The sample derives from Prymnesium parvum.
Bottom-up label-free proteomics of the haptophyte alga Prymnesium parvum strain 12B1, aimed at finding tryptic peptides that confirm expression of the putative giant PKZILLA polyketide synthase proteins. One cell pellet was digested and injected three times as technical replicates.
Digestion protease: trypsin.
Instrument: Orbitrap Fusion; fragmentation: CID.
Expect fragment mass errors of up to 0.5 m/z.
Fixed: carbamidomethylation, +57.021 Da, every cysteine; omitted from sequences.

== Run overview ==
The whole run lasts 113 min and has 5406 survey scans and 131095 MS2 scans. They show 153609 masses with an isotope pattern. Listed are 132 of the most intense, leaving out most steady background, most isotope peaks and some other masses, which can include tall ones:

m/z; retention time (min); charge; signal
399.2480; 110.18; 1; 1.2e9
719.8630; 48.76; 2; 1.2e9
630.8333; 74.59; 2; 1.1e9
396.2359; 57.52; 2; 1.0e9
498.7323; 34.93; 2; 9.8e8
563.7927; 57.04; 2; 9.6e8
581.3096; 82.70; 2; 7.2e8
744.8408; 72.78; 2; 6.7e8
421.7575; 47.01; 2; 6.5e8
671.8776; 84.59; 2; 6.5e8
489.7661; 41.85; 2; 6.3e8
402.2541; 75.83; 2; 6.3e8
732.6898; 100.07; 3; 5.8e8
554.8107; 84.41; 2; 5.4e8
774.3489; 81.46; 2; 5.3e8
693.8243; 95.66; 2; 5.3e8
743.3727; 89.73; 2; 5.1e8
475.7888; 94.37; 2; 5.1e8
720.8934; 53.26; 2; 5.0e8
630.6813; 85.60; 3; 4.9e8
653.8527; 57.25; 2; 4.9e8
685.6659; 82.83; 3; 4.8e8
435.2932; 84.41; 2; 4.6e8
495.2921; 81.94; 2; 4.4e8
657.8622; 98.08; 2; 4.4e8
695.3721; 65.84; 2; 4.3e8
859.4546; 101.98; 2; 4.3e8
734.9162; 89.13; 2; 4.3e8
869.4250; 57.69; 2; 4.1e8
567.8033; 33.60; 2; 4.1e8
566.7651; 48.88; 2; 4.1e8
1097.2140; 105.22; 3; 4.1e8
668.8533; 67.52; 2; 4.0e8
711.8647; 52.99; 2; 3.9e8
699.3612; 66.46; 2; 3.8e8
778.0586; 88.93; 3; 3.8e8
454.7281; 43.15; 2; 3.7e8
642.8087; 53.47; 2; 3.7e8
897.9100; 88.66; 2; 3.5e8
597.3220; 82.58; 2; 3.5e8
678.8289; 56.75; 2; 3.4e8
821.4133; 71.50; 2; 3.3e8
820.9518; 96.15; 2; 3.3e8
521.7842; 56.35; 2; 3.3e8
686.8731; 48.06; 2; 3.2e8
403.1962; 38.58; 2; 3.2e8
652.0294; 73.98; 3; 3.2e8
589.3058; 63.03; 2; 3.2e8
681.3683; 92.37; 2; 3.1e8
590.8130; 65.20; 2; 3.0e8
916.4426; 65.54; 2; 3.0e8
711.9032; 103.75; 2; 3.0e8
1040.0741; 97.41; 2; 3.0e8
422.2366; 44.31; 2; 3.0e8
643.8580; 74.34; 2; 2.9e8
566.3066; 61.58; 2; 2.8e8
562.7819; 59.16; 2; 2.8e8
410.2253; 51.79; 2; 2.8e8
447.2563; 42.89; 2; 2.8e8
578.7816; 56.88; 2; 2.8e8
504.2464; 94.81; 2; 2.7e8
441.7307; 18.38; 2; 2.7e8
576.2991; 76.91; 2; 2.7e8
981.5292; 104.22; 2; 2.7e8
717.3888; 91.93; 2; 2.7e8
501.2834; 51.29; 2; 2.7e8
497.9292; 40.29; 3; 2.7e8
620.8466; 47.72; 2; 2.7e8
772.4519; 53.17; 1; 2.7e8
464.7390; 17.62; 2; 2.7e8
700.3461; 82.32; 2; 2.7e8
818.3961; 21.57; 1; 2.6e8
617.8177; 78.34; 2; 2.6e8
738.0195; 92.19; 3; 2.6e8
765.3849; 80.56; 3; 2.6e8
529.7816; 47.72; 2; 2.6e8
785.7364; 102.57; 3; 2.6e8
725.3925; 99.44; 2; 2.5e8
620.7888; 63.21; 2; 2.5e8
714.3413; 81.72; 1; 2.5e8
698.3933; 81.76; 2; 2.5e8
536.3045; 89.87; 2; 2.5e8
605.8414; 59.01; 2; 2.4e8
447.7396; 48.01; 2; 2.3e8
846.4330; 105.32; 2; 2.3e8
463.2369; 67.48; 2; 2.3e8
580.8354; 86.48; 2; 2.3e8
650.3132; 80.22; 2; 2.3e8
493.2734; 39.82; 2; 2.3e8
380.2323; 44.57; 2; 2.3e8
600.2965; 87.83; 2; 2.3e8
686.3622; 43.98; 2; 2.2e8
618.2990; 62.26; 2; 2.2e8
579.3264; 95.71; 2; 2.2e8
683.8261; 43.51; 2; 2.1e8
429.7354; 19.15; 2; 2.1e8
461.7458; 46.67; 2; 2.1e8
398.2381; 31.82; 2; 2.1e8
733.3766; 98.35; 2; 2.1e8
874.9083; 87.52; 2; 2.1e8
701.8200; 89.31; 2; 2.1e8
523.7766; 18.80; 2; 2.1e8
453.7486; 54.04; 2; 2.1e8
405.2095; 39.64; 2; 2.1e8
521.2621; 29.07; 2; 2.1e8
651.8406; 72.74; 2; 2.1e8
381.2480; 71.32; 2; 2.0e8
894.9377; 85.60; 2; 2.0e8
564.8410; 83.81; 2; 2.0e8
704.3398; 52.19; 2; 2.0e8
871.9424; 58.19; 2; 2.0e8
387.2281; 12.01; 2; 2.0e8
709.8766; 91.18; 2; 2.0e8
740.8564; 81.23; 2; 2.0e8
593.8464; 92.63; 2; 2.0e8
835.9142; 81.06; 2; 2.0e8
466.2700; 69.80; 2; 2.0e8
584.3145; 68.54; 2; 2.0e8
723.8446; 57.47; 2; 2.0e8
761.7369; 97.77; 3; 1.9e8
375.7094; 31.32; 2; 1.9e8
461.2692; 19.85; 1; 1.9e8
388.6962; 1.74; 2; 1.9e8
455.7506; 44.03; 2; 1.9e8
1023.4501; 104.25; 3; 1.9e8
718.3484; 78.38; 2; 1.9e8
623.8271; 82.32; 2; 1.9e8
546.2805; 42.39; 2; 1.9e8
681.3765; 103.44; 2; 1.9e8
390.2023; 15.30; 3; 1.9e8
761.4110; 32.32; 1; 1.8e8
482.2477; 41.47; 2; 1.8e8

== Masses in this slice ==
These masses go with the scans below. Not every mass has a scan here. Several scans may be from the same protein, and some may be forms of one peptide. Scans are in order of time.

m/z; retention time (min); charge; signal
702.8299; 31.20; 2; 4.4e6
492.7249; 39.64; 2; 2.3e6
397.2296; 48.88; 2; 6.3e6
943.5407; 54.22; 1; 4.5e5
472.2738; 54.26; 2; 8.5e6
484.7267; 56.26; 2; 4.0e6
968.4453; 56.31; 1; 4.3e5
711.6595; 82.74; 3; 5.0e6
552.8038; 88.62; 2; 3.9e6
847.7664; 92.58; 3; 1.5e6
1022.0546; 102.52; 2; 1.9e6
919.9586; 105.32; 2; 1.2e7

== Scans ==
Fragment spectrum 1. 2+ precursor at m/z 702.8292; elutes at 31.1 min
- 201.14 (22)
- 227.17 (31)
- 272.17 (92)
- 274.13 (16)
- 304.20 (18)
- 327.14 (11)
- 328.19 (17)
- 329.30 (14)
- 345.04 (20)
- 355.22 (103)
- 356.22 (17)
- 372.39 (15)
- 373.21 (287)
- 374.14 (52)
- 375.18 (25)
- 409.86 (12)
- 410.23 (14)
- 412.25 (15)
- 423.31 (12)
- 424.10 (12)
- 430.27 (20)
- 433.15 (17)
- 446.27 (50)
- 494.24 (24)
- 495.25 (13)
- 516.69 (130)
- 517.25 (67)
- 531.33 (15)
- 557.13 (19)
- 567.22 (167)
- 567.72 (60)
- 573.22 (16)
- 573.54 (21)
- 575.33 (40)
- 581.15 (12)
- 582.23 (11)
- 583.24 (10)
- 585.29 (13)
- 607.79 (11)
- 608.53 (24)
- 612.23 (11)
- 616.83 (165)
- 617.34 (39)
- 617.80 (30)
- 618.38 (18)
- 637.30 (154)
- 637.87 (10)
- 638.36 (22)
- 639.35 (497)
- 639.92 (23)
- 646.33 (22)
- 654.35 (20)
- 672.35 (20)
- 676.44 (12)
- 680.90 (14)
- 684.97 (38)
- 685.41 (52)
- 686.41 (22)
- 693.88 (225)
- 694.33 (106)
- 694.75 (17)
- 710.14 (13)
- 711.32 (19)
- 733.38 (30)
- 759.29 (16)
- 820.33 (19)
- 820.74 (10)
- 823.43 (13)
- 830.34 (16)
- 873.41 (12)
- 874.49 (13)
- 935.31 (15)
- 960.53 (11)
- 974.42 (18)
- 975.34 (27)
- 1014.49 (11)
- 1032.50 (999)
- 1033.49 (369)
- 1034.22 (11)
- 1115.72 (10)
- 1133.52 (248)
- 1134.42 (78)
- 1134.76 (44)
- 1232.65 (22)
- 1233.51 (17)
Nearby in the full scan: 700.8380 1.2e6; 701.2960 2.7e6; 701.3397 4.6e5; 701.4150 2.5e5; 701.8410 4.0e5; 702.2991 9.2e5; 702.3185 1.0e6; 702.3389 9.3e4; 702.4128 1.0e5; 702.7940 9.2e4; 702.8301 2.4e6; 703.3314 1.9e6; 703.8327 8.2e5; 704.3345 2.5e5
Proposed peptides:
#1 TAVTPDSSAEAAER (prob. 0.99)
Protein: Mg-protoporphyrin IX chelatase (AB1Y20_000090, A0AB34K4W5)
Annotation: b(3) at 272.17, b(4)-H2O at 355.22, b(4)-H2O isotope at 356.22, b(4) at 373.21, b(4) isotope at 374.14, y(3) at 375.18, y(4) at 446.27, y(10)²⁺ at 516.69, b(6)-H2O or y(11)²⁺ at 567.22, y(5) at 575.33, y(12)²⁺ at 616.83, y(6) at 646.33, b(7) at 672.35, precursor-H2O²⁺ at 693.88, y(7) at 733.38, y(10) at 1032.50, y(10) isotope at 1033.49, y(11) at 1133.52, y(11) isotope at 1134.42, y(12) at 1232.65, y(12) isotope at 1233.51

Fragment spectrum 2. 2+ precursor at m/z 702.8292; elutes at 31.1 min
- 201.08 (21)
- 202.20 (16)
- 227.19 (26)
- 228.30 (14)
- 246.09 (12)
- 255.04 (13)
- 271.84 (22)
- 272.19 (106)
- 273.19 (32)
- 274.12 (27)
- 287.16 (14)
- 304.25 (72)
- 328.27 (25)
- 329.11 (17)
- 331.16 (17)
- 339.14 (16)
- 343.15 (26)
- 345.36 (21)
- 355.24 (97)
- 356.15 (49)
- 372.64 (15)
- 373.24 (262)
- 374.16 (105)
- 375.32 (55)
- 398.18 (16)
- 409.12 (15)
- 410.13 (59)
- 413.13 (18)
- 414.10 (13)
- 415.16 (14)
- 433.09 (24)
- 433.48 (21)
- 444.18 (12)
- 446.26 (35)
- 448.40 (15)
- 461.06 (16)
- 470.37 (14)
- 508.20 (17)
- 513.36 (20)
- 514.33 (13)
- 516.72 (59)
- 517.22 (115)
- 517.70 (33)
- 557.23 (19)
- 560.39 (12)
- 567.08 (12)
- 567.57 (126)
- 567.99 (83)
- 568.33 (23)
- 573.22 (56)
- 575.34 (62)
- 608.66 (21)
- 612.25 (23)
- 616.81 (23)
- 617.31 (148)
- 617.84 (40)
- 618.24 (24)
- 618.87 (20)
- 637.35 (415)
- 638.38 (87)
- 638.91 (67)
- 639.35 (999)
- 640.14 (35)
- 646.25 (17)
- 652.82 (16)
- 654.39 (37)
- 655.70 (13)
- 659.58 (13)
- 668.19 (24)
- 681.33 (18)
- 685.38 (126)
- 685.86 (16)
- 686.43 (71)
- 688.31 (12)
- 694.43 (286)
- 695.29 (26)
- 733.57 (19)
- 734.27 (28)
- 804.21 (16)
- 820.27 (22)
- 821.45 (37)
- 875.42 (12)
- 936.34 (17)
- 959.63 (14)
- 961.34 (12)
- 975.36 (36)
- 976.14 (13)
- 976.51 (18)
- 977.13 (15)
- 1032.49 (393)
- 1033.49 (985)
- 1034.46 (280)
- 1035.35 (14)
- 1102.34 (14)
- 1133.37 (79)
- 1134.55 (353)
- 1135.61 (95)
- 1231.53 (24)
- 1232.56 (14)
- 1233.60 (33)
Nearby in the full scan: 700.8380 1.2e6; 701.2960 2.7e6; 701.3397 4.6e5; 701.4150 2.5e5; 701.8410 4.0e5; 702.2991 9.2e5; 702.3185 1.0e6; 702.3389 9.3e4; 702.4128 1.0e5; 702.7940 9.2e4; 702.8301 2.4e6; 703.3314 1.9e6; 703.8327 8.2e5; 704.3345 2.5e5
Same precursor as scan 1 and at about the same time. Recurring here: that scan's b(3), b(4), y(4), y(5), y(10) and y(12)²⁺.
Proposed peptides:
#1 TAVTPDSSAEAAER (prob. 0.99)
Protein: Mg-protoporphyrin IX chelatase (AB1Y20_000090, A0AB34K4W5)
Annotation: b(3) at 272.19, y(2) at 304.25, a(4) at 345.36, b(4)-H2O at 355.24, b(4) at 373.24, y(4) at 446.26, y(10)²⁺ at 517.22, y(11)²⁺ at 567.57, y(5) at 575.34, y(12)²⁺ at 616.81, b(7)-H2O at 654.39, y(10) at 1032.49

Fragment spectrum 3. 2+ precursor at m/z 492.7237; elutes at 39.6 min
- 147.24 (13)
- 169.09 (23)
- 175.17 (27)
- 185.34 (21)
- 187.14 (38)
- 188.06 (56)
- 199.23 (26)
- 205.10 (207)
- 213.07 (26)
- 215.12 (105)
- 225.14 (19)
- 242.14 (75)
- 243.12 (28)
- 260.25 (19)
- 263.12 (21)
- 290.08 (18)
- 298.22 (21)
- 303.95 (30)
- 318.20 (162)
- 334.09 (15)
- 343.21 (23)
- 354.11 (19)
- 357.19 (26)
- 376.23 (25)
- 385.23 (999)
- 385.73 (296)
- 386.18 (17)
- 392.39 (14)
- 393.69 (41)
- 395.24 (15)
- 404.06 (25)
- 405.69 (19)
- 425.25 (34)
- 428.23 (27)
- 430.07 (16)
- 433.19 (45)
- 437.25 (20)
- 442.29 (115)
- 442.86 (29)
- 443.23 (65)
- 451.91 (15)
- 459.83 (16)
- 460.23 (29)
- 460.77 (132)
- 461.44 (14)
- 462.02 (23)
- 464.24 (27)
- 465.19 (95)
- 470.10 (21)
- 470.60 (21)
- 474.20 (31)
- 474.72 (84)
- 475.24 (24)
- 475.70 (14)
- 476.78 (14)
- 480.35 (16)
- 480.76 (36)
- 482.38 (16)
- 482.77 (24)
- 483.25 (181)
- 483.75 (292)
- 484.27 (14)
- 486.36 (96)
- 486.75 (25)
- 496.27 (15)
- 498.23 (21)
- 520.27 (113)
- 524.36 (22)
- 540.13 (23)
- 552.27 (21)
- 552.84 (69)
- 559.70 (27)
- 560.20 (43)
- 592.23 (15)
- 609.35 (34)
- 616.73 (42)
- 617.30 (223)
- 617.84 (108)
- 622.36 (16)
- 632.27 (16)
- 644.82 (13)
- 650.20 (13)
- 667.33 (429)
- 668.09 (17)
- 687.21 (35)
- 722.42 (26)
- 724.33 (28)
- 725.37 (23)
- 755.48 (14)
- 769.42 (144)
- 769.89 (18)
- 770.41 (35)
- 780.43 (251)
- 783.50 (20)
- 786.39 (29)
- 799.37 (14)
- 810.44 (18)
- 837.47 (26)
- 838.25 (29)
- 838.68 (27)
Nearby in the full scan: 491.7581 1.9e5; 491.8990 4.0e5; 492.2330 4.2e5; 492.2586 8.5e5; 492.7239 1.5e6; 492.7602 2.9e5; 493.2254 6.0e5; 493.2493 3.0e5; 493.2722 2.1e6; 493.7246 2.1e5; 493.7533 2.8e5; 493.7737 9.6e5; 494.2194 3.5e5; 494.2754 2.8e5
Proposed peptides:
#1 GM(ox)IFSEER (prob. 0.99)
Protein: Mg-protoporphyrin IX chelatase (AB1Y20_000090, A0AB34K4W5)
Annotation: y(1) at 175.17, b(2)-H2O at 187.14, b(2) at 205.10, b(3) at 318.20, y(3) at 433.19, a(4) at 437.25, b(4) at 465.19, precursor-H2O²⁺ at 483.75, y(4) at 520.27, b(5) at 552.27, y(5) at 667.33, y(6) at 780.43

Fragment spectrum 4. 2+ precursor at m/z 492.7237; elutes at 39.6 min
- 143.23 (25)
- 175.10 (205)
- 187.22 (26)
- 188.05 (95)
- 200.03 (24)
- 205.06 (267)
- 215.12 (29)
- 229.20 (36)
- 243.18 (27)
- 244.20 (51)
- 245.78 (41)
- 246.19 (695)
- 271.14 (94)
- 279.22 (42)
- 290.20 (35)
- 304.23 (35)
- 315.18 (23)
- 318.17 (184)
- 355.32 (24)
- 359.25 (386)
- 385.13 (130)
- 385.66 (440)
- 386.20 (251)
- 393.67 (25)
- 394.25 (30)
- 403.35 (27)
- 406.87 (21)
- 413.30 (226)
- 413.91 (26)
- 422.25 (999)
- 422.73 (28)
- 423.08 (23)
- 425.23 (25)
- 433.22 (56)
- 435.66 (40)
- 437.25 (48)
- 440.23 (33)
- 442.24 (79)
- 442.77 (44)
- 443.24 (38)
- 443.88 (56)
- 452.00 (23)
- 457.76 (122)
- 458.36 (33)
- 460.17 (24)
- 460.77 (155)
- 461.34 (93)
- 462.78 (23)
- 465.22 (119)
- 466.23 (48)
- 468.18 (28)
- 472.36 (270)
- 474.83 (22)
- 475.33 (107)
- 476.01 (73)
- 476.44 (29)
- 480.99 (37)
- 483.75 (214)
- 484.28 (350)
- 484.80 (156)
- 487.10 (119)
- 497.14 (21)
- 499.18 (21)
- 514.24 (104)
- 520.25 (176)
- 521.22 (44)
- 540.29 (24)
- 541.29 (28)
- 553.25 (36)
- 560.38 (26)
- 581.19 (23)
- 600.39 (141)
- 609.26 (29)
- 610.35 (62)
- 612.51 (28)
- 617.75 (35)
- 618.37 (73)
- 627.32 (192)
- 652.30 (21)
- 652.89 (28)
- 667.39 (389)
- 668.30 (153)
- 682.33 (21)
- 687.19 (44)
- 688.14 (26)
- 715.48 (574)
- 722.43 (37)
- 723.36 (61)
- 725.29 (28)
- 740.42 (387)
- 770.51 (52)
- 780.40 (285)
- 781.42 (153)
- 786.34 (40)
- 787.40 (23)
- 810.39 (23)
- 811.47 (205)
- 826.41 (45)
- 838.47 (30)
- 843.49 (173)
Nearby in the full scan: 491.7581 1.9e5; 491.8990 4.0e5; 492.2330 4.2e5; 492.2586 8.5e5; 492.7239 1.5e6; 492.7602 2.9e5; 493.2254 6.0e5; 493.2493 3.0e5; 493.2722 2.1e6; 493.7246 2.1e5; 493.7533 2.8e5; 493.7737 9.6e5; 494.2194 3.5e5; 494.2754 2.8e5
The same precursor as scan 3 and at about the same time. The peaks in common include scan 3's b(2), b(3), b(4), y(1), y(3), y(4), y(5) and y(6).
Proposed peptides:
#1 GM(ox)IFSEER (prob. 0.99)
Protein: Mg-protoporphyrin IX chelatase (AB1Y20_000090, A0AB34K4W5)
Annotation: y(1) at 175.10, b(2)-NH3 at 188.05, b(2) at 205.06, a(3) at 290.20, y(2) at 304.23, b(3) at 318.17, y(3) at 433.22, b(4) at 465.22, b(4) isotope at 466.23, precursor-H2O²⁺ at 483.75, y(4) at 520.25, y(4) isotope at 521.22, y(5) at 667.39, y(5) isotope at 668.30, y(6) at 780.40, y(6) isotope at 781.42, b(7) at 810.39

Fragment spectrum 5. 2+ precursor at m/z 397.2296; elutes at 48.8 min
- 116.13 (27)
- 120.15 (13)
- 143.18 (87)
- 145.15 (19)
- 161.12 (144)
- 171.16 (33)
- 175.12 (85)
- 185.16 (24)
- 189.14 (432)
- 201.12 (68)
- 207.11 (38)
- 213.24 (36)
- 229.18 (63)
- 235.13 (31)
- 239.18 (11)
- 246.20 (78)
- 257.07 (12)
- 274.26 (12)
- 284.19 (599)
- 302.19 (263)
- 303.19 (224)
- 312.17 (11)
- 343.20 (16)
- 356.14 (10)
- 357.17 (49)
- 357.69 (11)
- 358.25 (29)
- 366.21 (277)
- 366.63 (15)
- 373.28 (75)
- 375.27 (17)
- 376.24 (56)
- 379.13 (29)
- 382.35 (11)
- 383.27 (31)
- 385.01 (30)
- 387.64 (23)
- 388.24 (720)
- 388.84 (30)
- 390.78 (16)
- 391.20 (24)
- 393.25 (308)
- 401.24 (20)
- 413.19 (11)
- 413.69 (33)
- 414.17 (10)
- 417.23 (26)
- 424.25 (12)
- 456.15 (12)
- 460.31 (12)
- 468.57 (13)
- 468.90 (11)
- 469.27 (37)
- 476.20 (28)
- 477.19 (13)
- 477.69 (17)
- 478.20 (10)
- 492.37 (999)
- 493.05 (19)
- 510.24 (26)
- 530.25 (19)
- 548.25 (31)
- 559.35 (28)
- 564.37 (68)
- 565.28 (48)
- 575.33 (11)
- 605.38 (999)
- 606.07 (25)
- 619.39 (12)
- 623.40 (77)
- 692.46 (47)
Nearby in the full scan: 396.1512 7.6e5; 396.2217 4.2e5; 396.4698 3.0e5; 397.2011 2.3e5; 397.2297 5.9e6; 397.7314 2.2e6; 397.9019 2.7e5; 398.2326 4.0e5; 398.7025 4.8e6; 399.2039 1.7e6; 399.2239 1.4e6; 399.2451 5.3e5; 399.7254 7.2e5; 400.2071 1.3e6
Proposed peptides:
#1 TSIVFAR (prob. 0.99)
Protein: Mg-protoporphyrin IX chelatase (AB1Y20_000090, A0AB34K4W5)
Annotation: a(2) at 161.12, b(2)-H2O at 171.16, y(1) at 175.12, b(2) at 189.14, y(2)-NH3 at 229.18, y(2) at 246.20, b(3)-H2O at 284.19, b(3) at 302.19, a(4) at 373.28, y(3)-NH3 at 376.24, b(4)-H2O at 383.27, precursor-H2O²⁺ at 388.24, y(3) at 393.25, b(4) at 401.24, y(4) at 492.37, b(5) at 548.25, y(5) at 605.38, y(6) at 692.46

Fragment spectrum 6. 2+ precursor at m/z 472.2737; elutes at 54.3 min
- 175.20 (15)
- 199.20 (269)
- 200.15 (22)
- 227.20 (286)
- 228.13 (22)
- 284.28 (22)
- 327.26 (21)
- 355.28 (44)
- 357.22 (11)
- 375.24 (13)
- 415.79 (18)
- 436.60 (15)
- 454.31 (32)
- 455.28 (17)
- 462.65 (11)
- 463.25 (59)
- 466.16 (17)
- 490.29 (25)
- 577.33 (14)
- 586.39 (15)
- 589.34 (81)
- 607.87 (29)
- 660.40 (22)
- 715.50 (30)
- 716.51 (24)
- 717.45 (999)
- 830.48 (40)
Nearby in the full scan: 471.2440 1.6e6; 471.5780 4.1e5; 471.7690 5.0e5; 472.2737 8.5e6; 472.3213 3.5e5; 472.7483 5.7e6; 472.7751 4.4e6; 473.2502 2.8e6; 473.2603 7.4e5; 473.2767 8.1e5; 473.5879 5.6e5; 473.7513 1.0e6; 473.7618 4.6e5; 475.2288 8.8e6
Proposed peptides:
#1 LLGAVDVEK (prob. 0.99)
Protein: Mg-protoporphyrin IX chelatase (AB1Y20_000090, A0AB34K4W5)
Annotation: a(2) at 199.20, b(2) at 227.20, b(3) at 284.28, a(4) at 327.26, b(4) at 355.28, y(3) at 375.24, b(5) at 454.31, precursor-H2O²⁺ at 463.25, y(4) at 490.29, y(5) at 589.34, y(6) at 660.40, y(7) at 717.45, y(8) at 830.48

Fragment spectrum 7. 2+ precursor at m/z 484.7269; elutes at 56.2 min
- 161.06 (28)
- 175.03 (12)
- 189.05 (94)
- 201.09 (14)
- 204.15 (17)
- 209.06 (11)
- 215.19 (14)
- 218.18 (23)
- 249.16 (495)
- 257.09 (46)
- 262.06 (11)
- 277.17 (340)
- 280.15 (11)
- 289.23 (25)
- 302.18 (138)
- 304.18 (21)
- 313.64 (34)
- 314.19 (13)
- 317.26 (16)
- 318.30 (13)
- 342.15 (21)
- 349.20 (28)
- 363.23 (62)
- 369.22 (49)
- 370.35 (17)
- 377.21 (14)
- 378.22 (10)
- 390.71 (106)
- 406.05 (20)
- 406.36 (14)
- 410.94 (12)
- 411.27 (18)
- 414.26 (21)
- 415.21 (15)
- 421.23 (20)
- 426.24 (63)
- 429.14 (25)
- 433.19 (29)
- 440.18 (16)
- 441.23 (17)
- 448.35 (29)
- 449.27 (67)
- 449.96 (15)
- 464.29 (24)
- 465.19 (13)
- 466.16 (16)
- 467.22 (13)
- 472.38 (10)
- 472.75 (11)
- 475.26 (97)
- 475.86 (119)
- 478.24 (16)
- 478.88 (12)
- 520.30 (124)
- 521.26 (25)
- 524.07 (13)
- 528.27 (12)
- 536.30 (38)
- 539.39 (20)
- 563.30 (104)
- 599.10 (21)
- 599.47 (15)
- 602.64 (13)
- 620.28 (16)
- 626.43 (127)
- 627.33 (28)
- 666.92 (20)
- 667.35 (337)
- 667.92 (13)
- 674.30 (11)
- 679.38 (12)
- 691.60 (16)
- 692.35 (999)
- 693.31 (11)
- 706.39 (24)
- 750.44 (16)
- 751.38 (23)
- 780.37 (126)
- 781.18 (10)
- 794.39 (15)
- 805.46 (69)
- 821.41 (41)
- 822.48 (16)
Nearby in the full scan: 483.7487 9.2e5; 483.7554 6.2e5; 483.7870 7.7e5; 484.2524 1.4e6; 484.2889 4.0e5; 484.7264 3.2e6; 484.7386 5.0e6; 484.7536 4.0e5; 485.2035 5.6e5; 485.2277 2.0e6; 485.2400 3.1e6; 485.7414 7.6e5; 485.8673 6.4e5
Compared with scan 3, this peptide measures about 15.99 Da lighter. Shared peaks include that scan's y(3), y(4), y(5) and y(6). Moved by the same mass: scan 3's b(2) to 189.05, b(3) to 302.18, b(4) to 449.27, b(5) to 536.30.
Proposed peptides:
#1 GMIFSEER (prob. 0.99)
Protein: Mg-protoporphyrin IX chelatase (AB1Y20_000090, A0AB34K4W5)
Annotation: a(2) at 161.06, b(2) at 189.05, b(3) at 302.18, y(2) at 304.18, y(6)²⁺ at 390.71, y(3) at 433.19, b(4) at 449.27, precursor-H2O²⁺ at 475.86, y(4) at 520.30, y(4) isotope at 521.26, b(5) at 536.30, y(5) at 667.35, y(6) at 780.37, y(6) isotope at 781.18

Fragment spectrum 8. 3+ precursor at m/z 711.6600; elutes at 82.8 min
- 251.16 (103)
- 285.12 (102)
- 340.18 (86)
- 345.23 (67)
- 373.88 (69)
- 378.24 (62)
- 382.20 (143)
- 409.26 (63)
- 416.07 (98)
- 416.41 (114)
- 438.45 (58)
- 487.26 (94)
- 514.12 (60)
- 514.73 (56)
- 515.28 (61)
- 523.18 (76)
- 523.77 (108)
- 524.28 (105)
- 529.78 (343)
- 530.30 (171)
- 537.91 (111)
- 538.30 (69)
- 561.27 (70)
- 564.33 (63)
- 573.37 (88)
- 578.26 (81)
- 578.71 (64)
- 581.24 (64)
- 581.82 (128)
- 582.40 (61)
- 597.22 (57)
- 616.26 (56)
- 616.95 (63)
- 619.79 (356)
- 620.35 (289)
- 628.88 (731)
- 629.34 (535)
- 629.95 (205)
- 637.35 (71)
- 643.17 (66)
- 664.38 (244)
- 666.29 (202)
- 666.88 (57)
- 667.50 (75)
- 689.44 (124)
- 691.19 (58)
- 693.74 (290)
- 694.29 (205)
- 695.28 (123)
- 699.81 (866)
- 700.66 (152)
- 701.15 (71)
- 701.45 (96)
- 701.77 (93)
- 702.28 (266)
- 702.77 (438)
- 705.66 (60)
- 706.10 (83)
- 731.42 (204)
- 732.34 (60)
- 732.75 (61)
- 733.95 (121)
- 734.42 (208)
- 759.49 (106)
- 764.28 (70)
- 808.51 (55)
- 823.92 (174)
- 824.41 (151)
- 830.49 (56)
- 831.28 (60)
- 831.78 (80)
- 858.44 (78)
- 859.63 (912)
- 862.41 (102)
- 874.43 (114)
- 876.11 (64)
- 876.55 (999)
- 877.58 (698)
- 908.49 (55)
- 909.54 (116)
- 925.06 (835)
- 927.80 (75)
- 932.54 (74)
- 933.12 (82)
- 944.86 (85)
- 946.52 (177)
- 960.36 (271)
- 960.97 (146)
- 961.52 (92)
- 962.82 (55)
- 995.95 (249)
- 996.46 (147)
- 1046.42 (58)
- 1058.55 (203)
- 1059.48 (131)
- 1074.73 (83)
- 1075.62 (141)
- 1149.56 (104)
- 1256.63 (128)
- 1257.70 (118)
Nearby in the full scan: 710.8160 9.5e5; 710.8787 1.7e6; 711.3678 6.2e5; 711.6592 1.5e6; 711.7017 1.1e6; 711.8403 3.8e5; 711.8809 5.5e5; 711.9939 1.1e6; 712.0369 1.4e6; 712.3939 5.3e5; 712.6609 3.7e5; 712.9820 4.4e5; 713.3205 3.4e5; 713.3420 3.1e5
Proposed peptides:
#1 AAAAMAEMEAMEAGGATAHTIK (prob. 0.90)
Protein: Mg-protoporphyrin IX chelatase (AB1Y20_000090, A0AB34K4W5)
Annotation: b(4) at 285.12, b(5) at 416.07, b(6) at 487.26, b(7) at 616.26, y(13)²⁺ at 629.34, y(14)²⁺ at 693.74, y(15)²⁺ at 759.49, y(16)²⁺ at 823.92, b(9)-H2O at 858.44, y(17)²⁺ at 859.63, b(9) at 876.55, b(9) isotope at 877.58, y(10)-H2O at 908.49, y(10)-NH3 at 909.54, y(18)²⁺ at 925.06, y(19)²⁺ at 960.36, y(20)²⁺ at 995.95

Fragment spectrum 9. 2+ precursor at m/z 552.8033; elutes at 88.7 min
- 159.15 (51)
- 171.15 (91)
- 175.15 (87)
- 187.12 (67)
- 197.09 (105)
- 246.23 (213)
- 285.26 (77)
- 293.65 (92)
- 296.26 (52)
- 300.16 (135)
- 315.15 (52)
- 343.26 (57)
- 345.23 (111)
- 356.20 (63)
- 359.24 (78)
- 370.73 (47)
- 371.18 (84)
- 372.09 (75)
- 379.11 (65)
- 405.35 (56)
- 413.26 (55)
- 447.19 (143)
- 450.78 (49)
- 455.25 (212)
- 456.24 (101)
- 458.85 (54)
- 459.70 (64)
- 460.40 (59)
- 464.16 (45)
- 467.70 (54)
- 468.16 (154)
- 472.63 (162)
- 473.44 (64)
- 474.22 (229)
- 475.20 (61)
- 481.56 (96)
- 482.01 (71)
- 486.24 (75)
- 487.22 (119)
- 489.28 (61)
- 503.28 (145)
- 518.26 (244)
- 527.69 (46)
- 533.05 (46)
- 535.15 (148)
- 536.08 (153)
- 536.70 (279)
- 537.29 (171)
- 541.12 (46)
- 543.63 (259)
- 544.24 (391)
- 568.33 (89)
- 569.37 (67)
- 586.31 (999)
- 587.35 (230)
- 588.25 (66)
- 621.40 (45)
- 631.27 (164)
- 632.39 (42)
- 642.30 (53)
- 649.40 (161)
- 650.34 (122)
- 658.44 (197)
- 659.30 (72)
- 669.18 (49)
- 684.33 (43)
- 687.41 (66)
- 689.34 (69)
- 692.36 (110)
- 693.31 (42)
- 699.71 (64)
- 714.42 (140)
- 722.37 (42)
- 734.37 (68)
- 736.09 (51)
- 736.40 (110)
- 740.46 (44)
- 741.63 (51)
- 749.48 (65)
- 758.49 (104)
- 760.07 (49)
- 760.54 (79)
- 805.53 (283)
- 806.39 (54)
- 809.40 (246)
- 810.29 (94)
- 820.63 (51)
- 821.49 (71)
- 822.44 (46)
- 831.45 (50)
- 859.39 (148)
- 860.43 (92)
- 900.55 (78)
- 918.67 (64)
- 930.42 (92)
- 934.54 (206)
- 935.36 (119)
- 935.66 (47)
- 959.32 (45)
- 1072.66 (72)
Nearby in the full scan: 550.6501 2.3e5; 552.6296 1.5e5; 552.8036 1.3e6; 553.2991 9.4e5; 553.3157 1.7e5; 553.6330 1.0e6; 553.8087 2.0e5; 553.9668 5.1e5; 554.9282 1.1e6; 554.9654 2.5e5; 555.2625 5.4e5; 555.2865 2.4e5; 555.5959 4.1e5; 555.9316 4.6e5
Proposed peptides:
#1 GELFALEVAR (prob. 0.99)
Protein: Mg-protoporphyrin IX chelatase (AB1Y20_000090, A0AB34K4W5)
Annotation: a(2) at 159.15, y(1) at 175.15, b(2) at 187.12, y(2) at 246.23, b(3) at 300.16, y(3) at 345.23, b(4) at 447.19, y(4) at 474.22, y(4) isotope at 475.20, b(5) at 518.26, precursor-H2O²⁺ at 544.24, y(5) at 587.35, y(5) isotope at 588.25, b(6) at 631.27, b(6) isotope at 632.39, y(6) at 658.44, y(6) isotope at 659.30, y(7) at 805.53, y(7) isotope at 806.39, a(8) at 831.45, b(8) at 859.39, b(8) isotope at 860.43, y(8)-H2O at 900.55, b(9) at 930.42

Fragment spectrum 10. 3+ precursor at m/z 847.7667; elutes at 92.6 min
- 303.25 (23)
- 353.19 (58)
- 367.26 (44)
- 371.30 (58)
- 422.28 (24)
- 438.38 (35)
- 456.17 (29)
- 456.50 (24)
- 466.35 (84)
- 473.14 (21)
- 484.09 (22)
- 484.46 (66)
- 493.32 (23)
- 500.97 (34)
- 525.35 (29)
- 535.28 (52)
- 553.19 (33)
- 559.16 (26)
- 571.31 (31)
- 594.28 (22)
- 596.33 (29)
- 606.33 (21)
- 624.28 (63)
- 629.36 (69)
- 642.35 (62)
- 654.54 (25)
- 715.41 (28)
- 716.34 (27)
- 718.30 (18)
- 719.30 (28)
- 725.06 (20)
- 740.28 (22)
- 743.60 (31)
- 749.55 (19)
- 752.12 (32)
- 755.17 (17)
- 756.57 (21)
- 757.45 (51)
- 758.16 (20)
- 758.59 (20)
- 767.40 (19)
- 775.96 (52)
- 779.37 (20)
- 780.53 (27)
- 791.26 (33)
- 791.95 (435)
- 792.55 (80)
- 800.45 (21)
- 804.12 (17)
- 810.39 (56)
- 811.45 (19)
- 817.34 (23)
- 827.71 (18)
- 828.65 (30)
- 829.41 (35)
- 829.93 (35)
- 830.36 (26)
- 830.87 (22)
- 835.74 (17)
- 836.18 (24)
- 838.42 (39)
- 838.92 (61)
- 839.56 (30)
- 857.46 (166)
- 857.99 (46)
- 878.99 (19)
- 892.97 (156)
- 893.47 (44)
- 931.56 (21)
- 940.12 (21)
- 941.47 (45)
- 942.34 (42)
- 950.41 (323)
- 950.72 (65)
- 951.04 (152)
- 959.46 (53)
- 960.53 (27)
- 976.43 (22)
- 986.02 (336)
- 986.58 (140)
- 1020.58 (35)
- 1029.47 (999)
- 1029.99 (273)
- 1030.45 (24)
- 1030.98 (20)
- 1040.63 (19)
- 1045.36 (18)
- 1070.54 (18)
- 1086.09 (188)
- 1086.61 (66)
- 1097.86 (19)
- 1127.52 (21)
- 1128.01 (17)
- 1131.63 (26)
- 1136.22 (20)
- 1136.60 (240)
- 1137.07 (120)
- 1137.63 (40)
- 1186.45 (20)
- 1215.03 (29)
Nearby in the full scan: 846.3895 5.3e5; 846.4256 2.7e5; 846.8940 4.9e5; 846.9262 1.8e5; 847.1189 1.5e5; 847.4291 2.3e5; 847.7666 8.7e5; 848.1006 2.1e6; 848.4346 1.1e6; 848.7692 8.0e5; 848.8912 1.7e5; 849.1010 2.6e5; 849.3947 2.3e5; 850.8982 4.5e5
Proposed peptides:
#1 IGVTLSADAMPLDQEERLEAVQR (prob. 0.99)
Protein: Mg-protoporphyrin IX chelatase (AB1Y20_000090, A0AB34K4W5)
Annotation: y(2) at 303.25, b(4) at 371.30, b(5)-H2O at 466.35, b(5) at 484.46, b(6) at 571.31, b(7) at 642.35, y(6) at 715.41, b(8) at 757.45, y(13)²⁺ at 791.95, y(14)²⁺ at 857.46, y(15)²⁺ at 892.97, y(16)²⁺ at 950.41, b(10) at 959.46, b(10) isotope at 960.53, y(17)²⁺ at 986.02, y(18)²⁺ at 1029.47, y(19)²⁺ at 1086.09, y(20)²⁺ at 1136.60

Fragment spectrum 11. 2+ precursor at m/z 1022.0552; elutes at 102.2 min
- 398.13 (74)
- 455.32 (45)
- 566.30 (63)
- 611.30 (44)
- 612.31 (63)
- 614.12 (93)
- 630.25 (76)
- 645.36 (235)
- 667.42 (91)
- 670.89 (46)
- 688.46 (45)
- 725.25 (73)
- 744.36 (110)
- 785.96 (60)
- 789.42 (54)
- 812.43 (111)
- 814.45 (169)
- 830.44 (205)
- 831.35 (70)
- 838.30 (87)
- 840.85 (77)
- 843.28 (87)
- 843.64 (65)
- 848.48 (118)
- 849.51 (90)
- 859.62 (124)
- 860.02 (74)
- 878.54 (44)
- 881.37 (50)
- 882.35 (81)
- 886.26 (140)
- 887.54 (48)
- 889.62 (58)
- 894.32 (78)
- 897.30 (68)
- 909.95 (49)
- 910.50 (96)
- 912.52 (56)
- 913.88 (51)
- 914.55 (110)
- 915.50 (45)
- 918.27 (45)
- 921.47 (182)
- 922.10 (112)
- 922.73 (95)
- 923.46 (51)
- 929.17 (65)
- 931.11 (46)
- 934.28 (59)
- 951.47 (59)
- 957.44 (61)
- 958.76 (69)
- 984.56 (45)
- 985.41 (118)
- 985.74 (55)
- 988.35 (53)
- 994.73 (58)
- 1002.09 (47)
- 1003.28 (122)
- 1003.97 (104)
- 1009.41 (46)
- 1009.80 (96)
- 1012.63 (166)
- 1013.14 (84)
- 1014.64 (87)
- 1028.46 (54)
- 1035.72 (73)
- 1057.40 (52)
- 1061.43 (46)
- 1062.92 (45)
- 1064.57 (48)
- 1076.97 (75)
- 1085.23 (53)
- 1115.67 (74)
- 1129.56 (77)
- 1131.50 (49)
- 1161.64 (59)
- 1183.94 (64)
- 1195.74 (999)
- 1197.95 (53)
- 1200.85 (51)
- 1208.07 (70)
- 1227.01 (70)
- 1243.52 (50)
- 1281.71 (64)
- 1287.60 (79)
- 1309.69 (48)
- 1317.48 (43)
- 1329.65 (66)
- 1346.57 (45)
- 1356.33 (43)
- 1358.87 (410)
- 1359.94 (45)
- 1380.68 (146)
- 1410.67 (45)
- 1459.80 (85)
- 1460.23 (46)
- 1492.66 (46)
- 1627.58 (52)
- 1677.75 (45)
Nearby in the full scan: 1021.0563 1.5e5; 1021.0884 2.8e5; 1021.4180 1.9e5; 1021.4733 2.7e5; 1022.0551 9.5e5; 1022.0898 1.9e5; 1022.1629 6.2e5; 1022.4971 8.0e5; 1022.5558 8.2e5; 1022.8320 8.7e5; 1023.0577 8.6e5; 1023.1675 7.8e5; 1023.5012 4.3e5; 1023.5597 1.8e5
Proposed peptides:
#1 SIASGPATYPLAAVVGQEAIK (prob. 0.99)
Protein: Mg-protoporphyrin IX chelatase (AB1Y20_000090, A0AB34K4W5)
Annotation: b(5)-H2O at 398.13, b(7)-H2O at 566.30, y(6) at 645.36, b(8)-H2O at 667.42, y(7) at 744.36, y(16)²⁺ at 814.45, b(9)-H2O at 830.44, b(9)-H2O isotope at 831.35, y(17)²⁺ at 843.28, b(9) at 848.48, y(9) at 914.55, y(9) isotope at 915.50, y(19)²⁺ at 922.10, y(10) at 985.74, precursor-H2O²⁺ at 1013.14, b(12) at 1129.56, y(12) at 1195.74, b(14)-H2O at 1281.71, y(13) at 1358.87, y(13) isotope at 1359.94, b(15)-H2O at 1380.68, y(14) at 1459.80

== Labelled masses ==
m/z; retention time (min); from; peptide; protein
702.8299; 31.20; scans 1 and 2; TAVTPDSSAEAAER; Mg-protoporphyrin IX chelatase (A0AB34K4W5)
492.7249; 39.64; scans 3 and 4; GM(ox)IFSEER; Mg-protoporphyrin IX chelatase (A0AB34K4W5)
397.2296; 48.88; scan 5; TSIVFAR; Mg-protoporphyrin IX chelatase (A0AB34K4W5)
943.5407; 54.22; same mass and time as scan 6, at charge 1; LLGAVDVEK; Mg-protoporphyrin IX chelatase (A0AB34K4W5)
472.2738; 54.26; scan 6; LLGAVDVEK; Mg-protoporphyrin IX chelatase (A0AB34K4W5)
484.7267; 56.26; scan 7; GMIFSEER; Mg-protoporphyrin IX chelatase (A0AB34K4W5)
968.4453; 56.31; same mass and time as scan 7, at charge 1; GMIFSEER; Mg-protoporphyrin IX chelatase (A0AB34K4W5)
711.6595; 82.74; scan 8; AAAAMAEMEAMEAGGATAHTIK; Mg-protoporphyrin IX chelatase (A0AB34K4W5)
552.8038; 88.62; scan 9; GELFALEVAR; Mg-protoporphyrin IX chelatase (A0AB34K4W5)
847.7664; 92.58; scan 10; IGVTLSADAMPLDQEERLEAVQR; Mg-protoporphyrin IX chelatase (A0AB34K4W5)
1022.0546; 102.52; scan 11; SIASGPATYPLAAVVGQEAIK; Mg-protoporphyrin IX chelatase (A0AB34K4W5)
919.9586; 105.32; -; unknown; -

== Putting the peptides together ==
- Scans 1, 2, 3, 4, 5, 6, 7, 8, 9, 10 and 11: 8 peptides of Mg-protoporphyrin IX chelatase (AB1Y20_000090, A0AB34K4W5). These scans cover residues 46-102, 197-205, 288-310, 334-340, 370-379 and 495-502 of its 770 residues.